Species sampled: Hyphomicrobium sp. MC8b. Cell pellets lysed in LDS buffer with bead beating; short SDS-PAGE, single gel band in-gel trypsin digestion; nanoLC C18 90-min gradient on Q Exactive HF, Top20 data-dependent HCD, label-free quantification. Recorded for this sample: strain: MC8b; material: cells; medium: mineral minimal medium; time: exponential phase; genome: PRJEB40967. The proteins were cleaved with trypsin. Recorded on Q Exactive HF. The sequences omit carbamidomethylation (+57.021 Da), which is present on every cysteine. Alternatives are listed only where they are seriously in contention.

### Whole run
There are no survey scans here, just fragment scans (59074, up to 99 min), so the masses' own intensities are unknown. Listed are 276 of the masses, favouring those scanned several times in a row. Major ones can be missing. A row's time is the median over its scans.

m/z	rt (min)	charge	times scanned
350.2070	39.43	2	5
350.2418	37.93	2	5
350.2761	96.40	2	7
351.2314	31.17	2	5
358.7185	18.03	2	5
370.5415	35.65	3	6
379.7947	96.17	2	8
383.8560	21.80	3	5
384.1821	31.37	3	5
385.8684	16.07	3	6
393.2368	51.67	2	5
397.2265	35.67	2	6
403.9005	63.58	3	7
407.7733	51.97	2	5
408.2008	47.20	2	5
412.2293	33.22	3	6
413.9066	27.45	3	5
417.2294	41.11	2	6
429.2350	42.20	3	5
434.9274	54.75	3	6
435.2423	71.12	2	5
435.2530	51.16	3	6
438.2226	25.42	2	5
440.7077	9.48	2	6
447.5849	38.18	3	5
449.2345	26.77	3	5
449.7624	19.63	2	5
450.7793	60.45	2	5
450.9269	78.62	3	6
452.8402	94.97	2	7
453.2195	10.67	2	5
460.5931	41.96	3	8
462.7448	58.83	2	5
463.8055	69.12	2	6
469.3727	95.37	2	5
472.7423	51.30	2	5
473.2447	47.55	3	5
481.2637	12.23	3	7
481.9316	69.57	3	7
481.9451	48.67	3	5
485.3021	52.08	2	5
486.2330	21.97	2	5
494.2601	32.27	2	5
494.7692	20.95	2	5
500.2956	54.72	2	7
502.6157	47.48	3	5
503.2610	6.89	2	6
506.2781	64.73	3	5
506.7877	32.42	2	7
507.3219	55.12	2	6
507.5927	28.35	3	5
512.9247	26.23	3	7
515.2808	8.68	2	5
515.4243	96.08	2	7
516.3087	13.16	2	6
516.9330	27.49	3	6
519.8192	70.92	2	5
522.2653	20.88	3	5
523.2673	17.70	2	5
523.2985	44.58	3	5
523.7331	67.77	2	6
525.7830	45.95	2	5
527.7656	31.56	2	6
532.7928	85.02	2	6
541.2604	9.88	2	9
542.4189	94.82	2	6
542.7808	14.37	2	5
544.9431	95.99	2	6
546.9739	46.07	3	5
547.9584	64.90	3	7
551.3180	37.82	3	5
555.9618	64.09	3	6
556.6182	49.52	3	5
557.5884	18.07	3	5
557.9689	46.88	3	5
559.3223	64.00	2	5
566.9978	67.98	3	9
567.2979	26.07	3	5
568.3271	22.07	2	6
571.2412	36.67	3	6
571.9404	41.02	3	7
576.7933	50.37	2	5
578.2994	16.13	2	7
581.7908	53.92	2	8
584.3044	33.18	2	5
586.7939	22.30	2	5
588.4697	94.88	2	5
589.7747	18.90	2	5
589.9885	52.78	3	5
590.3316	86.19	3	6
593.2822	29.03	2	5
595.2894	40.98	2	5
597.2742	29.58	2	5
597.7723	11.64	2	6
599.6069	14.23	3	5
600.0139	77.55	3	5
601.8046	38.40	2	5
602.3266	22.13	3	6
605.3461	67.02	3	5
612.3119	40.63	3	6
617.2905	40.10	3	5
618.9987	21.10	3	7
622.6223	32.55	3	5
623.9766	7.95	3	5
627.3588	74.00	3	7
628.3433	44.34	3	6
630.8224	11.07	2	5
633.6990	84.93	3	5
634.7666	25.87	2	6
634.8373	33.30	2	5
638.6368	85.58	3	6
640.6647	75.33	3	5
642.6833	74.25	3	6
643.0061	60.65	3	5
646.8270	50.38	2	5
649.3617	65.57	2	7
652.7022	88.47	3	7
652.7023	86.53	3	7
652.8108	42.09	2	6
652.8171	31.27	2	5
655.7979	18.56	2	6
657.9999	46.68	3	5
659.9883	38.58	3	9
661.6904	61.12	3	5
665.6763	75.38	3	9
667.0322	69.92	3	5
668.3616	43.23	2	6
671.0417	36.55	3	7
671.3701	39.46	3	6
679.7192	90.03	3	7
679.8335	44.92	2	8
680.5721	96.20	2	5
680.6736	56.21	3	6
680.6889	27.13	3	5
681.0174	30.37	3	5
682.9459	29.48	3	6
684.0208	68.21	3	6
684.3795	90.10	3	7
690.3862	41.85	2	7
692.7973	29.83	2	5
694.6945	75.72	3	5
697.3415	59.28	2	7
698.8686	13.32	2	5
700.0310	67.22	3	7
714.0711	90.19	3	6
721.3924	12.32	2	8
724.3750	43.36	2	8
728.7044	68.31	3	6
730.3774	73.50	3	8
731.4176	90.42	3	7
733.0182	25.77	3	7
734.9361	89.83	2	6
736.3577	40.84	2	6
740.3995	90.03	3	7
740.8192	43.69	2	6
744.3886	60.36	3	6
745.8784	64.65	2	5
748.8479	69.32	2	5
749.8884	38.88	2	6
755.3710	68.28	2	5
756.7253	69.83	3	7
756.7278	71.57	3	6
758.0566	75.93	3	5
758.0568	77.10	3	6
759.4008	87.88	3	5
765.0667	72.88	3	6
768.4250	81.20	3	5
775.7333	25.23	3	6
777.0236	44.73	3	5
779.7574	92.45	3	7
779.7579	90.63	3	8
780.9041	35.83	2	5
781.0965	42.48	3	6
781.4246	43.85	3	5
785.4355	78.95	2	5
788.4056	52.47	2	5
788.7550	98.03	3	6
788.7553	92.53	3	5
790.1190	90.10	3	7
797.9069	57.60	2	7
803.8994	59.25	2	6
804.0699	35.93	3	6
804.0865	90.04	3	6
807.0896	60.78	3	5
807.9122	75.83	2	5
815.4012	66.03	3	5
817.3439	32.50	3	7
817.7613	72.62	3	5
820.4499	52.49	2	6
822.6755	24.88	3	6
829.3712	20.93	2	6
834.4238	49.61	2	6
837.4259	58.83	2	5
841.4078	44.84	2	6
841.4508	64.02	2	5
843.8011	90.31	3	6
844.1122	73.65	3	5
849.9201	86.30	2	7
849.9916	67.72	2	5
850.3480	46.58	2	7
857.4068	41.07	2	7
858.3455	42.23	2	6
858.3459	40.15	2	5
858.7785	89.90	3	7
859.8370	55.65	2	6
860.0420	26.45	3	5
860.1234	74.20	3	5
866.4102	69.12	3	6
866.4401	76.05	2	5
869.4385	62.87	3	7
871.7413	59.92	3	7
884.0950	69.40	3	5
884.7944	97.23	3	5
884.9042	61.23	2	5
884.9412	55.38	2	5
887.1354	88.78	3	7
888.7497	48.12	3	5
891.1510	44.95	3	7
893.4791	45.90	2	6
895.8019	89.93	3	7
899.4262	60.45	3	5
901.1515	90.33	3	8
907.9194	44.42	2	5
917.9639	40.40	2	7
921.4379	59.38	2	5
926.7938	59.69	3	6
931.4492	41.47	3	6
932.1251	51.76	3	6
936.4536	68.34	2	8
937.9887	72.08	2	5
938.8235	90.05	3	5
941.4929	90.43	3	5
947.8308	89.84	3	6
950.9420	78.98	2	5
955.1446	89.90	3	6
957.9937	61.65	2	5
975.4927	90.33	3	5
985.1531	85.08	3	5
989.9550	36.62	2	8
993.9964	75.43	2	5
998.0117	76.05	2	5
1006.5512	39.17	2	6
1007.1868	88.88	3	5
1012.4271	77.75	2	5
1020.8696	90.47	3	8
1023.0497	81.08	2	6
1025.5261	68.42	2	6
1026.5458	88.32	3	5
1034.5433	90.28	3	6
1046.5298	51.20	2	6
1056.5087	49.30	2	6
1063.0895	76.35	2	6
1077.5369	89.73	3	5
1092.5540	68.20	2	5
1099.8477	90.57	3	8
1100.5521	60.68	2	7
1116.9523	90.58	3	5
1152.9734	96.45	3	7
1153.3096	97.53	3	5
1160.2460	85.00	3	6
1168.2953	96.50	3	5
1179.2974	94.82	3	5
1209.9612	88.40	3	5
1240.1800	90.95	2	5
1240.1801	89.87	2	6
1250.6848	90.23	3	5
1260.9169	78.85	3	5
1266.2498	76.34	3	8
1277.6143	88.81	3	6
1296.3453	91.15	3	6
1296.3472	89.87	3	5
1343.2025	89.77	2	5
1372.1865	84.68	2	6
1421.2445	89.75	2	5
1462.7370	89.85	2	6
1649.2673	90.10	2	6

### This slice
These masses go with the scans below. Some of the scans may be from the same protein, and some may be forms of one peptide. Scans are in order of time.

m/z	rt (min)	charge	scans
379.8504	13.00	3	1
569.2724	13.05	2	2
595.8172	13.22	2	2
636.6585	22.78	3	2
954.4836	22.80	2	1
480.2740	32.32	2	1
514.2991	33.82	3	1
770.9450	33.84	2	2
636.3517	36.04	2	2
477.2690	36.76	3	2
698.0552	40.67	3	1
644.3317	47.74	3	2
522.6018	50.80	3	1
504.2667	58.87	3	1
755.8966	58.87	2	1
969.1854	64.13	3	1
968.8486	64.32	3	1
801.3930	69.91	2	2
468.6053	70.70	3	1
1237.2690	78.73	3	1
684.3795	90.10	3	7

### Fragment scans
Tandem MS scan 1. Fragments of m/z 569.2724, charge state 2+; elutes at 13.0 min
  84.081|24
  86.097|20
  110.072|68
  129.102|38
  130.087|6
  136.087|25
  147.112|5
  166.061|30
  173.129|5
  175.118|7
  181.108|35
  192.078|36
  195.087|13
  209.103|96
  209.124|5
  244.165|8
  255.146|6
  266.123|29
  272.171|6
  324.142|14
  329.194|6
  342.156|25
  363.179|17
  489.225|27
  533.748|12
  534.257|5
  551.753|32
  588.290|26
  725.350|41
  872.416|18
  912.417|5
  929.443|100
Peaks accounted for:
  110.072 Imm-H
  175.118 y1
  181.108 a2
  195.087 int. HG
  209.103 b2
  255.146 y2-NH3
  266.123 b3
  272.171 y2
  329.194 y3
  342.156 int. HGF
  363.179 y6(2+)
  489.225 y4
  533.748 y9(2+)
  588.290 y5
  725.350 y6
  872.416 y7
  912.417 y8-NH3
  929.443 y8
Peptide matches:
1. AHGFHVCGPR - 0.99

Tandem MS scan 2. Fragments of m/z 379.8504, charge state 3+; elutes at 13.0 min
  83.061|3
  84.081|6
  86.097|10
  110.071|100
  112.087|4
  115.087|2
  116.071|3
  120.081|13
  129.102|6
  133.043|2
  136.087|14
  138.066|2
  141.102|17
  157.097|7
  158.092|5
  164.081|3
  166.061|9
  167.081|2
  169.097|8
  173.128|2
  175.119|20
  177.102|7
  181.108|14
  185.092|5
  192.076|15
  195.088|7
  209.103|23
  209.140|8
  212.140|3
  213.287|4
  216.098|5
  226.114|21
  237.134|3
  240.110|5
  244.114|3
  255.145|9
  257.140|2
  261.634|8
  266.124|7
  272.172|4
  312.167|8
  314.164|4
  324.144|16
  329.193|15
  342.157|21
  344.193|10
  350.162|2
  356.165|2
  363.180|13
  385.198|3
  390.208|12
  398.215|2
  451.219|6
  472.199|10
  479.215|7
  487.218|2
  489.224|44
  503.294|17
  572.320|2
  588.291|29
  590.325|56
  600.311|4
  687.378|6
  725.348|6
The same neutral mass as scan 1, at another charge and at about the same time. The peaks in common include scan 1's b3, y1, y2, y3, y4, y5, y6 and y6(2+).
Peaks accounted for:
  110.071 Imm-H
  112.087 Imm-R-NH3
  120.081 Imm-F
  133.043 Imm-C(cam)
  158.092 y1-NH3
  175.119 y1
  181.108 a2
  195.088 int. HG
  209.103 b2
  209.140 int. HV-CO
  237.134 int. HV
  255.145 y2-NH3
  266.124 b3
  272.172 y2
  312.167 y3-NH3
  329.193 y3
  342.157 int. HGF
  363.180 y6(2+)
  472.199 y4-NH3
  479.215 int. HGFH
  489.224 y4
  588.291 y5
  725.348 y6
Peptide matches:
1. AHGFHVCGPR - 0.99

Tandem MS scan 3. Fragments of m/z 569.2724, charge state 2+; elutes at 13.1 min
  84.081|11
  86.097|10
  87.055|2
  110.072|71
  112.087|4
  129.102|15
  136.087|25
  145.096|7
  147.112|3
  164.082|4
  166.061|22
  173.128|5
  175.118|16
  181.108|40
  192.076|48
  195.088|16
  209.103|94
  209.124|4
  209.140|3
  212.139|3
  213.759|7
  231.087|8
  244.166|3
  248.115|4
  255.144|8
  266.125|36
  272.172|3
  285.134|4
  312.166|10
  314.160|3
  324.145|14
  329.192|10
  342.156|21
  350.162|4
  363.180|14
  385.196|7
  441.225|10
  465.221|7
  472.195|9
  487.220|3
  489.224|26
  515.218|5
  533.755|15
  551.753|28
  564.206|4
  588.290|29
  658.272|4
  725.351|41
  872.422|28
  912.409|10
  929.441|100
The same precursor as scan 1 and at about the same time. Shared peaks include that scan's y3, y4, y5, y6, y6(2+), y7, y8 and y9(2+).
Peaks accounted for:
  110.072 Imm-H
  112.087 Imm-R-NH3
  175.118 y1
  181.108 a2
  195.088 int. HG
  209.103 b2
  248.115 b3-H2O
  255.144 y2-NH3
  266.125 b3
  272.172 y2
  285.134 int. FH
  312.166 y3-NH3
  329.192 y3
  342.156 int. HGF
  363.180 y6(2+)
  441.225 int. GFHV
  465.221 y8(2+)
  472.195 y4-NH3
  489.224 y4
  533.755 y9(2+)
  588.290 y5
  725.351 y6
  872.422 y7
  912.409 y8-NH3
  929.441 y8
Peptide matches:
1. AHGFHVCGPR - 0.99

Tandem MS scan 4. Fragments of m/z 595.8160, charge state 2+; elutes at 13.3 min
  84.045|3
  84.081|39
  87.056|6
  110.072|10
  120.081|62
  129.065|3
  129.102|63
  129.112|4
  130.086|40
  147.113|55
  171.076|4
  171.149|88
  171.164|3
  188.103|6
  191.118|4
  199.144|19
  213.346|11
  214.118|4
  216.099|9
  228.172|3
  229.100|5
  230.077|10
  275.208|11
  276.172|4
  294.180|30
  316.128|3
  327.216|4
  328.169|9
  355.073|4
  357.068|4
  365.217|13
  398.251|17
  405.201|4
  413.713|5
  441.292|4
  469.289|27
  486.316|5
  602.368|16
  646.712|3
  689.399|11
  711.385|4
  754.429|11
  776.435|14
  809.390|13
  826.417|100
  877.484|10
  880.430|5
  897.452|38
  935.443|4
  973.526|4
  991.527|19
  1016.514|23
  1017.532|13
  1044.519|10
Peaks accounted for: nothing assigned
Peptide matches: not identified

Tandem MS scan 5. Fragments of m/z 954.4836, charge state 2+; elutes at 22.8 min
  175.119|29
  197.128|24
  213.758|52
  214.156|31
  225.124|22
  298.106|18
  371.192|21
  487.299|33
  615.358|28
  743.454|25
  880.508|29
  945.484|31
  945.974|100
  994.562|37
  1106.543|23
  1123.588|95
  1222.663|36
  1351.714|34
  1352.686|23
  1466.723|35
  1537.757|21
Peaks accounted for:
  175.119 y1
  214.156 a2
  225.124 b2-NH3
  371.192 b3
  487.299 y4
  615.358 y5
  743.454 y6
  880.508 y7
  945.484 precursor-H2O(2+)
  945.974 precursor-NH3(2+)
  994.562 y8
  1123.588 y9
  1222.663 y10
  1351.714 y11
  1466.723 y12
  1537.757 y13
Peptide matches:
1. QLEADEVENHKQLAQR - 0.99

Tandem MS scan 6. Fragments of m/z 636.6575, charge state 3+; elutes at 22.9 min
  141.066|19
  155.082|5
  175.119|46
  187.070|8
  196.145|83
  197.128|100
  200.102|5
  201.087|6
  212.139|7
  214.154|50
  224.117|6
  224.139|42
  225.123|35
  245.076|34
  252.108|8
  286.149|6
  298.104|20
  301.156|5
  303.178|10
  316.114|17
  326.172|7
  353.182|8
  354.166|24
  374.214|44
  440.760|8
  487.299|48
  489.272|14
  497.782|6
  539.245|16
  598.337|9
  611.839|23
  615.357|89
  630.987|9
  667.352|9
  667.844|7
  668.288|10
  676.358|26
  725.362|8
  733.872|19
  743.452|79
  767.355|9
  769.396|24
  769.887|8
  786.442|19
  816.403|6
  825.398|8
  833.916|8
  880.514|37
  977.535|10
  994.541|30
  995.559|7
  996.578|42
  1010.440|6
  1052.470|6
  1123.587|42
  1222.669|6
The same neutral mass as scan 5, in a different charge state and at about the same time. Recurring here: scan 5's y1, y4, y5, y6, y7, y9 and y10.
Peaks accounted for:
  175.119 y1
  187.070 int. AD
  200.102 int. AQ
  201.087 int. EA
  214.154 a2
  224.139 b2-H2O
  225.123 b2-NH3
  245.076 int. DE
  252.108 int. NH
  286.149 y2-NH3
  298.104 int. EAD-H2O
  303.178 y2
  316.114 int. EAD
  353.182 b3-H2O
  354.166 b3-NH3
  374.214 y3
  440.760 y7(2+)
  487.299 y4
  489.272 y8-NH3(2+)
  497.782 y8(2+)
  539.245 b5-H2O
  598.337 y5-NH3
  611.839 y10(2+)
  615.357 y5
  630.987 precursor-NH3(3+)
  667.352 y11-H2O(2+)
  667.844 y11-NH3(2+)
  668.288 b6-H2O
  676.358 y11(2+)
  725.362 y12-NH3(2+)
  733.872 y12(2+)
  743.452 y6
  767.355 b7-H2O
  769.396 y13(2+)
  825.398 y14-NH3(2+)
  833.916 y14(2+)
  880.514 y7
  977.535 y8-NH3
  1010.440 b9-H2O
  1123.587 y9
  1222.669 y10
Peptide matches:
1. QLEADEVENHKQLAQR - 0.99

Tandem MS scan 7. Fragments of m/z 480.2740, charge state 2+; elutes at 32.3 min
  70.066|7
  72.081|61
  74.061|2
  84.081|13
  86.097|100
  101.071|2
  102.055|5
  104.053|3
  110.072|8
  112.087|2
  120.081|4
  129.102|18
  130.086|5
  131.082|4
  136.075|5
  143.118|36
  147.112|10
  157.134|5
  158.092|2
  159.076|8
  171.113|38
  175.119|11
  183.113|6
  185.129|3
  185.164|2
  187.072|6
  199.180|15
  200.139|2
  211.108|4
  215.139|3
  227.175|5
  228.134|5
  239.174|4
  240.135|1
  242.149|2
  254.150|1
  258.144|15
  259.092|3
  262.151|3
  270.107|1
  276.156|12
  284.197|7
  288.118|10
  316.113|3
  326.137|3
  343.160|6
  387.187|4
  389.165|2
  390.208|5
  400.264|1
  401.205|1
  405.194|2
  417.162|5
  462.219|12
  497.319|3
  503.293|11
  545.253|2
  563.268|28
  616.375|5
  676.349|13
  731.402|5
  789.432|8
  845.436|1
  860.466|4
Peaks accounted for:
  72.081 Imm-V
  74.061 Imm-T
  84.081 Imm-K-NH3
  86.097 Imm-L/I
  102.055 Imm-E
  129.102 y1-H2O
  130.086 y1-NH3
  131.082 int. TG-CO
  143.118 a2
  147.112 y1
  157.134 int. AL-CO
  159.076 int. TG
  171.113 b2
  185.129 int. AL
  187.072 int. GE
  199.180 int. LI-CO
  215.139 int. IT
  227.175 int. LI
  258.144 y2-H2O
  259.092 int. EE
  270.107 int. TGE-H2O
  276.156 y2
  284.197 b3
  288.118 int. TGE
  316.113 int. GEE
  387.187 y3-H2O
  401.205 int. ITGE
  405.194 y3
  417.162 int. TGEE
  462.219 y4
  545.253 y5-H2O
  563.268 y5
  676.349 y6
  789.432 y7
  860.466 y8
Peptide matches:
1. VALITGEEK - 0.99

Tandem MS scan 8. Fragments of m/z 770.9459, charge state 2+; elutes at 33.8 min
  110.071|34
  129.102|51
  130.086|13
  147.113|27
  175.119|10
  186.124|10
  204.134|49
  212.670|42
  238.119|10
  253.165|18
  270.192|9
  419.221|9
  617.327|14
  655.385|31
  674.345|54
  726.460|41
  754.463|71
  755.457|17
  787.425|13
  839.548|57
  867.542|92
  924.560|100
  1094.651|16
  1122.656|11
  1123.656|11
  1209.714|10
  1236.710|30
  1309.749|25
Peaks accounted for:
  129.102 y1-H2O
  130.086 y1-NH3
  147.113 y1
  186.124 y2-H2O
  204.134 y2
  253.165 b2-NH3
  270.192 b2
  419.221 y4
  617.327 y6
  655.385 b6
  674.345 y7
  726.460 a7
  754.463 b7
  787.425 y8
  839.548 a8
  867.542 b8
  924.560 b9
  1122.656 b11
  1123.656 b11 13C
  1236.710 b12
Peptide matches:
1. IRNVTAVLGPTNTGK - 0.99

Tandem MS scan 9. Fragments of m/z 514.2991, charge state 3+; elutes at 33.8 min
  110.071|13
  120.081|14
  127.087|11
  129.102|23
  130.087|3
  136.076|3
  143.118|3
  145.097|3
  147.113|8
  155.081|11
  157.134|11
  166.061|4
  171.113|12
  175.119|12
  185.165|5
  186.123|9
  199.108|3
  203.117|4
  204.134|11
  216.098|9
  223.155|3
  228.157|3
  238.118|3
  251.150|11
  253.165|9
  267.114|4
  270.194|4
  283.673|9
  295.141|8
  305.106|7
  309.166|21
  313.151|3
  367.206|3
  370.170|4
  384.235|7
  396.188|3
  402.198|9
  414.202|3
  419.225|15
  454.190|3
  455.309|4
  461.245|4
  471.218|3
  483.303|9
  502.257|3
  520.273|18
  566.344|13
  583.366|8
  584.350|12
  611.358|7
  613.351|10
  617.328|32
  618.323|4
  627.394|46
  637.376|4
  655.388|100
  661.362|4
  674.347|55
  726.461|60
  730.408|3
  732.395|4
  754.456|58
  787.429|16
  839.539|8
The same neutral mass as scan 8, at another charge and at about the same time. Shared peaks include scan 8's b6, b7, y1, y2, y4, y6, y7 and y8.
Peaks accounted for:
  127.087 b2-NH3(2+)
  129.102 y1-H2O
  130.087 y1-NH3
  143.118 int. AV-CO
  147.113 y1
  155.081 int. GP
  171.113 int. AV
  186.123 y2-H2O
  199.108 int. PT
  204.134 y2
  216.098 int. TN
  253.165 b2-NH3
  270.194 b2
  283.673 b5-H2O(2+)
  295.141 int. PTN-H2O
  309.166 y6(2+)
  313.151 int. PTN
  367.206 b3-NH3
  370.170 int. GPTN
  384.235 b3
  402.198 y4-NH3
  419.225 y4
  455.309 a4
  471.218 int. PTNTG
  483.303 b4
  502.257 y5-H2O
  520.273 y5
  566.344 b5-H2O
  584.350 b5
  617.328 y6
  627.394 a6
  637.376 b6-H2O
  655.388 b6
  674.347 y7
  726.461 a7
  754.456 b7
  787.429 y8
Peptide matches:
1. IRNVTAVLGPTNTGK - 0.99

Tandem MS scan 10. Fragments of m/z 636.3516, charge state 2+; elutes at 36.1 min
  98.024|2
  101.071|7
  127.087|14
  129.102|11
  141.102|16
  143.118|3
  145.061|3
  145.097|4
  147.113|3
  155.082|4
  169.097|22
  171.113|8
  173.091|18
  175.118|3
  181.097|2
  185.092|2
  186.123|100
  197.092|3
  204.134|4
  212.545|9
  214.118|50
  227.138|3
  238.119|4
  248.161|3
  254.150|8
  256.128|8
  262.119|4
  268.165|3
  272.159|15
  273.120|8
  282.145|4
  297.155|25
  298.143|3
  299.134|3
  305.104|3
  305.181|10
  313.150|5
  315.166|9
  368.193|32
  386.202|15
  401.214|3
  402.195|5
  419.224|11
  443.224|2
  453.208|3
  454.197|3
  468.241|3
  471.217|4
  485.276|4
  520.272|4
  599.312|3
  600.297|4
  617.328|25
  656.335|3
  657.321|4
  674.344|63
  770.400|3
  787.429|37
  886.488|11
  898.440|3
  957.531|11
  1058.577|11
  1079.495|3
Against scan 9, the neutral mass is about 269.19 Da lighter. The peaks in common include scan 9's y1, y2, y4, y5, y6, y7 and y8. Moved by the same mass: that scan's b4 to 214.118 (b2 here), b5 to 315.166 (b3 here), b6 to 386.202 (b4 here).
Peaks accounted for:
  127.087 int. GP-CO
  129.102 y1-H2O
  143.118 int. AV-CO
  145.097 int. TA-CO
  147.113 y1
  155.082 int. GP
  171.113 int. AV
  173.091 int. TA
  186.123 a2
  197.092 b2-NH3
  204.134 y2
  214.118 b2
  238.119 int. GPT-H2O
  254.150 int. VTA-H2O
  256.128 int. GPT
  268.165 int. LGP
  272.159 int. VTA
  273.120 int. NTG
  297.155 b3-H2O
  305.181 y3
  313.150 int. PTN
  315.166 b3
  368.193 b4-H2O
  386.202 b4
  401.214 y4-H2O
  402.195 y4-NH3
  419.224 y4
  468.241 b5-NH3
  471.217 int. PTNTG
  520.272 y5
  599.312 y6-H2O
  600.297 y6-NH3
  617.328 y6
  656.335 y7-H2O
  657.321 y7-NH3
  674.344 y7
  770.400 y8-NH3
  787.429 y8
  957.531 y10
  1058.577 y11
Peptide matches:
1. NVTAVLGPTNTGK - 0.99

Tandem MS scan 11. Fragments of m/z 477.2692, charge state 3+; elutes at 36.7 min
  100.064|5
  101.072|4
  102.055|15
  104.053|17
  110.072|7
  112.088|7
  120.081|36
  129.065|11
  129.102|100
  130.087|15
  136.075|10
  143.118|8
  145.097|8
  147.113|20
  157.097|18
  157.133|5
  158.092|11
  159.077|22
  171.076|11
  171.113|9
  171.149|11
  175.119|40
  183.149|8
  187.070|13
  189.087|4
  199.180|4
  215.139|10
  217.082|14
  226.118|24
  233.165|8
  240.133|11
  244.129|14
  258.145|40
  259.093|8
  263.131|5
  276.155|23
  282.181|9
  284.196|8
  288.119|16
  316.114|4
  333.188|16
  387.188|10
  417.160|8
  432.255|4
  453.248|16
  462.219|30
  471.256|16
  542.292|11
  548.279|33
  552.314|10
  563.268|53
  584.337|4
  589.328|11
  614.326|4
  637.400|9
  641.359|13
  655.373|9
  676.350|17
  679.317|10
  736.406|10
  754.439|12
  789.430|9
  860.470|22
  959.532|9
Compared with scan 7, this peptide measures about 470.25 Da heavier. The peaks in common include scan 7's y1, y2, y4, y5, y6, y7 and y8. Shifted by that mass: scan 7's b2 to 641.359 (b7 here), b3 to 754.439 (b8 here).
Peaks accounted for:
  101.072 int. GA-CO
  102.055 Imm-E
  129.065 int. GA
  129.102 a2
  130.087 y1-NH3
  143.118 int. VA-CO
  147.113 y1
  157.097 b2
  159.077 int. TG
  171.113 int. VA
  187.070 int. AD
  215.139 int. IT
  244.129 int. DK
  258.145 y2-H2O
  259.093 int. EE
  276.155 y2
  284.196 int. VAL
  288.119 int. TGE
  316.114 int. GEE
  387.188 y3-H2O
  417.160 int. TGEE
  453.248 b5-H2O
  462.219 y4
  471.256 b5
  552.314 b6-H2O
  563.268 y5
  641.359 b7
  676.350 y6
  754.439 b8
  789.430 y7
  860.470 y8
  959.532 y9
Peptide matches:
1. VGADKVALITGEEK - 0.99

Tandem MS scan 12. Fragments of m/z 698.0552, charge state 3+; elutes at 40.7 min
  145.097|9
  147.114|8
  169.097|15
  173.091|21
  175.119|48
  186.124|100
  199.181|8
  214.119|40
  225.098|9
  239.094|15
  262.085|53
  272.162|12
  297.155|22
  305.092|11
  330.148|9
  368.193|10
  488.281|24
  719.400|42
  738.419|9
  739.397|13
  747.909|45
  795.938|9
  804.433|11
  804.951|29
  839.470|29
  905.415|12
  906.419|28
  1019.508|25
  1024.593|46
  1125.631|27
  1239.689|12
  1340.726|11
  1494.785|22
Compared with scan 10, the neutral mass is about 820.46 Da heavier. Recurring here: scan 10's b2. Moved by the same mass: scan 10's y2 to 1024.593 (y9 here), y3 to 1125.631 (y10 here), y4 to 1239.689 (y11 here), y5 to 1340.726 (y12 here), y7 to 1494.785 (y14 here).
Peaks accounted for:
  145.097 int. TA-CO
  173.091 int. TA
  175.119 y1
  186.124 a2
  214.119 b2
  272.162 int. VTA
  297.155 b3-H2O
  368.193 b4-H2O
  488.281 y4
  719.400 y13(2+)
  738.419 y6
  739.397 y14-NH3(2+)
  747.909 y14(2+)
  795.938 y15-NH3(2+)
  804.433 y15(2+)
  839.470 y7
  1024.593 y9
  1125.631 y10
  1239.689 y11
  1340.726 y12
  1494.785 y14
Peptide matches:
1. NVTAVLGPTNTGKTHLAIER - 0.99

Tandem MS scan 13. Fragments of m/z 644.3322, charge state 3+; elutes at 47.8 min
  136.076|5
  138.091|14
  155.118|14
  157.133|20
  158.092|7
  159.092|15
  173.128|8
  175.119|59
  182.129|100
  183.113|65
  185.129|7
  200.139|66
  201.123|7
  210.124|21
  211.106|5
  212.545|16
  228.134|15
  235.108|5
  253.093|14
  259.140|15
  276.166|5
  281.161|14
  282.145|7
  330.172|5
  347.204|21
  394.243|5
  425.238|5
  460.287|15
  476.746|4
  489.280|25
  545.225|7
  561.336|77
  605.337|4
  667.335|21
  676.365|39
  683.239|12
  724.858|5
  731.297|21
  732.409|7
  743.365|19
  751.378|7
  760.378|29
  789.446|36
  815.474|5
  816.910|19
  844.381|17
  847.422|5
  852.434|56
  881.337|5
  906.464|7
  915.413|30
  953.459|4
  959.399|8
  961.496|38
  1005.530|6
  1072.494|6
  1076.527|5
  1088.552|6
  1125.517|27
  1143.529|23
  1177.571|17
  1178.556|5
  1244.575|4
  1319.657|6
Peaks accounted for:
  157.133 int. AL-CO
  158.092 y1-NH3
  175.119 y1
  185.129 int. AL
  200.139 a2
  210.124 b2-H2O
  211.106 b2-NH3
  228.134 b2
  259.140 y2-NH3
  276.166 y2
  281.161 b3-H2O
  282.145 b3-NH3
  330.172 y3-NH3
  347.204 y3
  394.243 b4-H2O
  460.287 y4
  476.746 b9-H2O(2+)
  561.336 y5
  667.335 y12(2+)
  676.365 y6
  724.858 y13(2+)
  751.378 y14-H2O(2+)
  760.378 y14(2+)
  789.446 y7
  816.910 y15(2+)
  852.434 y16(2+)
  953.459 b9-NH3
  961.496 y9
  1076.527 y10
  1125.517 b11-NH3
  1177.571 y11
Peptide matches:
1. QVALADRTDGDIDTLATR - 0.99

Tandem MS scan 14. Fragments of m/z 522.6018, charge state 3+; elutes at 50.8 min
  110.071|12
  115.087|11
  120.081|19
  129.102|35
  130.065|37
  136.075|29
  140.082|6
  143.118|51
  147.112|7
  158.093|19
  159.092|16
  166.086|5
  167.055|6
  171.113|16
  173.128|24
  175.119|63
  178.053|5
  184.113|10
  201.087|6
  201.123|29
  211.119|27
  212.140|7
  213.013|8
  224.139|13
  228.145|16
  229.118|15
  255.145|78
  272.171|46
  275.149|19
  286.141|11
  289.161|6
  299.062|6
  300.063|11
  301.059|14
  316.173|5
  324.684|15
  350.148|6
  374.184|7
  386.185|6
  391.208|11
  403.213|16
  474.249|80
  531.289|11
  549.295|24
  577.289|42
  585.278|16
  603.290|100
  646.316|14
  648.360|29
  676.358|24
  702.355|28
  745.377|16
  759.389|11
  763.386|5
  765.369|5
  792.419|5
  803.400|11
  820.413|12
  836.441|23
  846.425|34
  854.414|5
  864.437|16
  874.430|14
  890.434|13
Peaks accounted for:
  136.075 Imm-Y
  158.093 y1-NH3
  159.092 Imm-W
  173.128 int. TV-CO
  175.119 y1
  201.087 int. EA
  201.123 int. TV
  211.119 b2-NH3
  228.145 b2
  229.118 y4-NH3(2+)
  255.145 y2-NH3
  272.171 y2
  350.148 int. YW
  374.184 b3-NH3
  386.185 y3-NH3
  391.208 b3
  403.213 y3
  474.249 y4
  549.295 a4
  577.289 b4
  585.278 y5-H2O
  603.290 y5
  648.360 a5
  676.358 b5
  702.355 y6
  745.377 b6-H2O
  763.386 b6
  803.400 y7
  836.441 a7
  846.425 b7-H2O
  864.437 b7
  890.434 y8
Peptide matches:
1. ARYWVSTVEAMPR - 0.99

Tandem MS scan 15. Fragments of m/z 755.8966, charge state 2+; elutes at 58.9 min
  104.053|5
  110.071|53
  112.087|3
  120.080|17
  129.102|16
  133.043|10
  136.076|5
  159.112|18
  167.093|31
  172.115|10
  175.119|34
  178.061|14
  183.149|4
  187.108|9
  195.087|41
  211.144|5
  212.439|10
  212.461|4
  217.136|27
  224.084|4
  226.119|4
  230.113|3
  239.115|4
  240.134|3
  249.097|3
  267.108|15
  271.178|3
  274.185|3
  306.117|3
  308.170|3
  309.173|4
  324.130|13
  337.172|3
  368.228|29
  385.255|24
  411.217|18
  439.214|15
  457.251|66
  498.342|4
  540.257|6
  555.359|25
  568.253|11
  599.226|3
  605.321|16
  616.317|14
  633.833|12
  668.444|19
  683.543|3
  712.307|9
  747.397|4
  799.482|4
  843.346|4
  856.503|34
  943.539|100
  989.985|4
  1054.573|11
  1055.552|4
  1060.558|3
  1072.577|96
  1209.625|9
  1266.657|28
Peaks accounted for:
  104.053 Imm-M
  110.071 Imm-H
  112.087 Imm-R-NH3
  167.093 int. GH-CO
  175.119 y1
  183.149 int. LP-CO
  195.087 int. GH
  211.144 int. LP
  217.136 a2
  239.115 int. HE-CO
  249.097 int. HE-H2O
  267.108 int. HE
  271.178 y2-NH3
  306.117 int. GHE-H2O
  308.170 int. LGH
  324.130 int. GHE
  368.228 y3-NH3
  385.255 y3
  411.217 a4
  439.214 b4
  498.342 y4
  540.257 a5
  555.359 y5
  568.253 b5
  605.321 y11(2+)
  633.833 y12(2+)
  668.444 y6
  712.307 b7
  799.482 y7
  843.346 b8
  856.503 y8
  943.539 y9
  1054.573 y10-H2O
  1055.552 y10-NH3
  1072.577 y10
  1209.625 y11
  1266.657 y12
Peptide matches:
1. MLGHESGMIGLPLR - 0.99

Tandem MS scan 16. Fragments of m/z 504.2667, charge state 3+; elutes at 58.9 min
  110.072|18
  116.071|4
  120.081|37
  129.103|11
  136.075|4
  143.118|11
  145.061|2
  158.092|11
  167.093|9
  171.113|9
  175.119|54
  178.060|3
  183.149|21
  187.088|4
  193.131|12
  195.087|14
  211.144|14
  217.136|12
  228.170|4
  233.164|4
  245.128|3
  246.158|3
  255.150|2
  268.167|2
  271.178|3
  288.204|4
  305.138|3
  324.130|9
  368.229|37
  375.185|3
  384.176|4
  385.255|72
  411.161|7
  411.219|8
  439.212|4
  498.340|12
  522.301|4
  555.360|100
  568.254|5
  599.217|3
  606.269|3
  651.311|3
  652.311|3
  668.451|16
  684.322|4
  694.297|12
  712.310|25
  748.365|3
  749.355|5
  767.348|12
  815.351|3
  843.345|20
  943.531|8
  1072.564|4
The same neutral mass as scan 15, in a different charge state and at about the same time. Recurring here: scan 15's b7, b8, y1, y3, y4, y5, y6 and y9.
Peaks accounted for:
  110.072 Imm-H
  143.118 int. LG-CO
  145.061 int. SG
  158.092 y1-NH3
  167.093 int. GH-CO
  171.113 int. LG
  175.119 y1
  183.149 int. LP-CO
  193.131 y3(2+)
  195.087 int. GH
  211.144 int. LP
  217.136 a2
  245.128 b2
  268.167 int. GLP
  271.178 y2-NH3
  288.204 y2
  324.130 int. GHE
  368.229 y3-NH3
  385.255 y3
  411.161 int. GHES
  411.219 a4
  439.212 b4
  498.340 y4
  555.360 y5
  568.254 b5
  668.451 y6
  694.297 b7-H2O
  712.310 b7
  815.351 a8
  843.345 b8
  943.531 y9
Peptide matches:
1. MLGHESGMIGLPLR - 0.99

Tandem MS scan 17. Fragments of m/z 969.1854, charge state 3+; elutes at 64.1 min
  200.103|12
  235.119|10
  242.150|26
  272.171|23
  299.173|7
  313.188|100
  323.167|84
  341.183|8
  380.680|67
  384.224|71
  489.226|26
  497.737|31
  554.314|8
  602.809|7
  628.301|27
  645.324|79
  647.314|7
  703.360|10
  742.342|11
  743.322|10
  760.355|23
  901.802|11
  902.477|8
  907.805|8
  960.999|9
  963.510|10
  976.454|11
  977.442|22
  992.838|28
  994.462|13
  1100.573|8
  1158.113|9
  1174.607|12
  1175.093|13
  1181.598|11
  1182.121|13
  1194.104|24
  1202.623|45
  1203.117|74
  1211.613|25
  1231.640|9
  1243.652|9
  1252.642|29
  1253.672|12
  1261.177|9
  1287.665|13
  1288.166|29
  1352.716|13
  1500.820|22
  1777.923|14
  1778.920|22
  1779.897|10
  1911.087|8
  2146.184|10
Peaks accounted for:
  200.103 int. QA
  235.119 int. PH
  242.150 int. LQ
  272.171 y2
  299.173 int. QAV
  313.188 b3
  323.167 y5(2+)
  380.680 y6(2+)
  384.224 b4
  489.226 y8-NH3(2+)
  497.737 y8(2+)
  602.809 y10(2+)
  628.301 y5-NH3
  645.324 y5
  743.322 y6-NH3
  760.355 y6
  977.442 y8-NH3
  994.462 y8
  1100.573 y19-H2O(2+)
  1174.607 y20-NH3(2+)
  1202.623 y21-H2O(2+)
  1203.117 y21-NH3(2+)
  1211.613 y21(2+)
  1252.642 y22-NH3(2+)
  1261.177 y22(2+)
  1287.665 y23-H2O(2+)
  1288.166 y23-NH3(2+)
  1500.820 b14
  1911.087 b18
Peptide matches:
1. ALQAVGFQITSIRDVTPIPHN(deam)GCRPR at M+1 - 0.90

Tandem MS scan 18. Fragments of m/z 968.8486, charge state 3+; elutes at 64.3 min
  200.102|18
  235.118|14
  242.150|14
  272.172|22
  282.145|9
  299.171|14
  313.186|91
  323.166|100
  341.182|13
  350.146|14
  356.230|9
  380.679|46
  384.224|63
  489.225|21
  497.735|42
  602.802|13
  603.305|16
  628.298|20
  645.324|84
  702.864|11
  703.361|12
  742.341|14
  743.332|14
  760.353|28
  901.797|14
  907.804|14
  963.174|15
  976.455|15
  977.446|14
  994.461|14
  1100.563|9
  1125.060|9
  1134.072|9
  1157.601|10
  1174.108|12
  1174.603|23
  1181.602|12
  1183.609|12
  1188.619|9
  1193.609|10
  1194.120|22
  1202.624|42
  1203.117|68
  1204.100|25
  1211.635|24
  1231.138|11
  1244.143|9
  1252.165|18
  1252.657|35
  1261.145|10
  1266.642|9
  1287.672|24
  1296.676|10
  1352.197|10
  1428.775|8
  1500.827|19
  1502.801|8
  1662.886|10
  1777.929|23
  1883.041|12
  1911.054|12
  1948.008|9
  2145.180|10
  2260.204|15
Peaks accounted for:
  200.102 int. QA
  235.118 int. PH
  242.150 int. LQ
  272.172 y2
  299.171 int. QAV
  313.186 b3
  323.166 y5(2+)
  350.146 int. PHN(deam)
  356.230 a4
  380.679 y6(2+)
  384.224 b4
  489.225 y8-NH3(2+)
  497.735 y8(2+)
  602.802 y10(2+)
  603.305 y10(2+) 13C
  628.298 y5-NH3
  645.324 y5
  702.864 y12(2+)
  703.361 y12(2+) 13C
  743.332 y6-NH3
  760.353 y6
  963.174 precursor-NH3(3+)
  994.461 y8
  1100.563 y19-H2O(2+)
  1174.108 y20-H2O(2+)
  1174.603 y20-NH3(2+)
  1202.624 y21-H2O(2+)
  1203.117 y21-NH3(2+)
  1211.635 y21(2+)
  1261.145 y22(2+)
  1287.672 y23-H2O(2+)
  1296.676 y23(2+)
  1352.197 y24-NH3(2+)
  1500.827 b14
  1911.054 b18
  2145.180 b20
  2260.204 b21
Peptide matches:
1. ALQAVGFQITSIRDVTPIPHN(deam)GCRPR - 0.90

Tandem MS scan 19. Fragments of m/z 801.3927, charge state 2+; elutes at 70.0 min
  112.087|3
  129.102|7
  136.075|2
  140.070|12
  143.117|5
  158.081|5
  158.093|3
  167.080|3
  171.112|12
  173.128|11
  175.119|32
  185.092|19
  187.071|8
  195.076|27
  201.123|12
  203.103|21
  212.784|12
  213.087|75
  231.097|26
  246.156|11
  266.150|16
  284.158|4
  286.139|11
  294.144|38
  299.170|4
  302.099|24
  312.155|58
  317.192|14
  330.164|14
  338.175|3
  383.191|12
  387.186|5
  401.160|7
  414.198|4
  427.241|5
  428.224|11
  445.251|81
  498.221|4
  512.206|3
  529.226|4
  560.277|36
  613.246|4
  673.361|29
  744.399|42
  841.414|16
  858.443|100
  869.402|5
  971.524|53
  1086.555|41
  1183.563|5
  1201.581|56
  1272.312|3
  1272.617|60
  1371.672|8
Peaks accounted for: nothing assigned
Peptide matches: no confident match

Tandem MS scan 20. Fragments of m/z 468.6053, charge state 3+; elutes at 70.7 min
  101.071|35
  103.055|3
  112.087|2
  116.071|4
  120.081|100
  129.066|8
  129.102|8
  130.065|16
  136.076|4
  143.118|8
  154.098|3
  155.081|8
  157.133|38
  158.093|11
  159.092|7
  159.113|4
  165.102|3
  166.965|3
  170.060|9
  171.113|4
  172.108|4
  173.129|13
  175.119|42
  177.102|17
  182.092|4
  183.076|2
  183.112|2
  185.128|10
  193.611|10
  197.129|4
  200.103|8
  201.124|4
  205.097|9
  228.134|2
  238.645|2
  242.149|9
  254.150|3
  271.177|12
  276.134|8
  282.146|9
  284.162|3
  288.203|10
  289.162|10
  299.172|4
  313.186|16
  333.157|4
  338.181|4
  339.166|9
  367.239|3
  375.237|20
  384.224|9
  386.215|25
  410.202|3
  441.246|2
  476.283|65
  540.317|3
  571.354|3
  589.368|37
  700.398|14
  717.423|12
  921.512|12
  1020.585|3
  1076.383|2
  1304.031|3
Peaks accounted for:
  101.071 Imm-Q
  112.087 Imm-R-NH3
  120.081 Imm-F
  143.118 int. AV-CO
  157.133 a2
  158.093 y1-NH3
  171.113 int. AV
  172.108 int. QA-CO
  173.129 int. SI-CO
  175.119 y1
  177.102 int. GF-CO
  183.112 int. SI-H2O
  185.128 b2
  200.103 int. QA
  201.124 int. SI
  205.097 int. GF
  228.134 int. AVG
  238.645 y4(2+)
  242.149 int. LQ
  271.177 y2-NH3
  276.134 int. FQ
  288.203 y2
  299.172 int. QAV
  313.186 b3
  333.157 int. GFQ
  375.237 y3
  384.224 b4
  476.283 y4
  540.317 b6
  571.354 y5-H2O
  589.368 y5
  700.398 y6-NH3
  717.423 y6
  921.512 y8
  1020.585 y9
Peptide matches:
1. ALQAVGFQITSIR - 0.99

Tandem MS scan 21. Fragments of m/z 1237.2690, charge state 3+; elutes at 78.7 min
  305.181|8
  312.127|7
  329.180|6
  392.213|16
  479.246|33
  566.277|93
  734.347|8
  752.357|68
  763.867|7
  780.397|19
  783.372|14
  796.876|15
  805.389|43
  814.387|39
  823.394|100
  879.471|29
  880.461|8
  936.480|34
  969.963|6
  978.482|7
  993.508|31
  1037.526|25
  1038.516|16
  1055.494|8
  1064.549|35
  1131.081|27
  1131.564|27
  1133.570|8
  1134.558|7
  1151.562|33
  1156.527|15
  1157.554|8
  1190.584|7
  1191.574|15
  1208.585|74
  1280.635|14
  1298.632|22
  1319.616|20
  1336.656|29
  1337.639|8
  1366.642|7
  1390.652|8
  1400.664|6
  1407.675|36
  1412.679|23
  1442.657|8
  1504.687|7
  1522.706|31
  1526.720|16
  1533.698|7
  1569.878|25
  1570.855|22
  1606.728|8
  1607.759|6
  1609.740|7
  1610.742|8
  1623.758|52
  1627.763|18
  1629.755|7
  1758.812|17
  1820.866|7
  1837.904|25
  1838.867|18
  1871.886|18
Peaks accounted for:
  305.181 y3
  329.180 b3
  392.213 y4
  479.246 y5
  566.277 y6
  734.347 y7-H2O
  752.357 y7
  763.867 b15(2+)
  780.397 b8
  805.389 y8-H2O
  814.387 b16(2+)
  823.394 y8
  879.471 b9
  936.480 y9
  978.482 b19-NH3(2+)
  993.508 b10
  1037.526 y10
  1064.549 b11
  1133.570 b12-H2O
  1134.558 b12-NH3
  1151.562 b12
  1190.584 y12-H2O
  1191.574 y12-NH3
  1208.585 y12
  1280.635 b13-H2O
  1298.632 b13
  1319.616 y13-NH3
  1336.656 y13
  1390.652 y14-NH3
  1407.675 y14
  1412.679 b14
  1504.687 y15-H2O
  1522.706 y15
  1526.720 b15
  1606.728 y16-NH3
  1610.742 b16-NH3
  1623.758 y16
  1627.763 b16
  1758.812 b17
  1820.866 y18-NH3
  1837.904 y18
  1871.886 b18
Peptide matches:
1. NITSGVAHVNASFNNTMITITDAQGNTIAWSSSGTK at M+1 - 0.99

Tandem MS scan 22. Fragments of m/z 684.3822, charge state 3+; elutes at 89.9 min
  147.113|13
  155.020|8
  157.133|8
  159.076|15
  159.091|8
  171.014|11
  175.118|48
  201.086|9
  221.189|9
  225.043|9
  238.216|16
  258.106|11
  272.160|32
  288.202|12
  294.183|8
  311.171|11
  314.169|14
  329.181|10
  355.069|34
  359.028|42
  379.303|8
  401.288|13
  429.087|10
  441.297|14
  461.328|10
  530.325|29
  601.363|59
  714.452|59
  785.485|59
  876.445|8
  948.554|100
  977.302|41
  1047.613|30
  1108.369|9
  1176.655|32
Peaks accounted for:
  159.076 b2
  175.118 y1
  201.086 int. AE
  272.160 b3
  288.202 y2
  314.169 int. LAE
  401.288 y3
  530.325 y4
  601.363 y5
  714.452 y6
  785.485 y7
  948.554 y8
  1047.613 y9
Peptide matches:
1. SAIIAFSAQDVYALAELIR - 0.90

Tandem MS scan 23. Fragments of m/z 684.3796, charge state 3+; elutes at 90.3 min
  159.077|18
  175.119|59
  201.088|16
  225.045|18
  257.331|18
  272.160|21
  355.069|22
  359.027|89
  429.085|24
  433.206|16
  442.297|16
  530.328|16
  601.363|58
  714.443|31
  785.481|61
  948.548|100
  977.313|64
The same precursor as scan 22 and at about the same time. The peaks in common include scan 22's b2, b3, y1, y4, y5, y6, y7 and y8.
Peaks accounted for:
  159.077 b2
  175.119 y1
  201.088 int. AE
  272.160 b3
  530.328 y4
  601.363 y5
  714.443 y6
  785.481 y7
  948.548 y8
Peptide matches:
1. SAIIAFSAQDVYALAELIR - 0.90

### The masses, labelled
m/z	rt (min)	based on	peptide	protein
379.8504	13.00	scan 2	AHGFHVCGPR	a variant or close relative of ATP-dependent RNA helicase SUPV3L1/SUV3 (A0A1I7NS09)
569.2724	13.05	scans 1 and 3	AHGFHVCGPR	a variant or close relative of ATP-dependent RNA helicase SUPV3L1/SUV3 (A0A1I7NS09)
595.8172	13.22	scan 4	no label	-
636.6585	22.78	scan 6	QLEADEVENHKQLAQR	-
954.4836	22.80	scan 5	QLEADEVENHKQLAQR	-
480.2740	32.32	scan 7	VALITGEEK	ATP-dependent RNA helicase SUPV3L1/SUV3 (A0A1I7NS09)
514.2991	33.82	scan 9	IRNVTAVLGPTNTGK	ATP-dependent RNA helicase SUPV3L1/SUV3 (A0A1I7NS09)
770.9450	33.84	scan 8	IRNVTAVLGPTNTGK	ATP-dependent RNA helicase SUPV3L1/SUV3 (A0A1I7NS09)
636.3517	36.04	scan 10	NVTAVLGPTNTGK	ATP-dependent RNA helicase SUPV3L1/SUV3 (A0A1I7NS09)
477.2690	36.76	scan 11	VGADKVALITGEEK	ATP-dependent RNA helicase SUPV3L1/SUV3 (A0A1I7NS09)
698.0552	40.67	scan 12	NVTAVLGPTNTGKTHLAIER	ATP-dependent RNA helicase SUPV3L1/SUV3 (A0A1I7NS09)
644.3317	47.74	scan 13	QVALADRTDGDIDTLATR	a variant or close relative of ATP-dependent RNA helicase SUPV3L1/SUV3 (A0A1I7NS09)
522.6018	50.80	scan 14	ARYWVSTVEAMPR	ATP-dependent RNA helicase SUPV3L1/SUV3 (A0A1I7NS09)
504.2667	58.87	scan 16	MLGHESGMIGLPLR	ATP-dependent RNA helicase SUPV3L1/SUV3 (A0A1I7NS09)
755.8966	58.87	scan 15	MLGHESGMIGLPLR	ATP-dependent RNA helicase SUPV3L1/SUV3 (A0A1I7NS09)
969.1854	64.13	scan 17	ALQAVGFQITSIRDVTPIPHN(deam)GCRPR at M+1	rpsK
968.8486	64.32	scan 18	ALQAVGFQITSIRDVTPIPHN(deam)GCRPR	rpsK
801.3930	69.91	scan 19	no label	-
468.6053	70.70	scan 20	ALQAVGFQITSIR	rpsK
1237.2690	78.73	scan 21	NITSGVAHVNASFNNTMITITDAQGNTIAWSSSGTK at M+1	rpsK
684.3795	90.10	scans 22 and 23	SAIIAFSAQDVYALAELIR	a variant or close relative of ATP-dependent RNA helicase SUPV3L1/SUV3 (A0A1I7NS09)

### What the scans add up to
- Scans 1, 2, 3, 7, 8, 9, 10, 11, 12, 13, 14, 15, 16, 22 and 23: 10 peptides of ATP-dependent RNA helicase SUPV3L1/SUV3 (SAMN04488557_3139, A0A1I7NS09, Hyphomicrobium facile) or of its close relatives.
- Scans 17, 18, 20 and 21: 3 peptides of Small ribosomal subunit protein uS11 (rpsK, A0A1I7NCS8, Hyphomicrobium facile). These scans cover residues 19-54 and 103-128 of its 133 residues.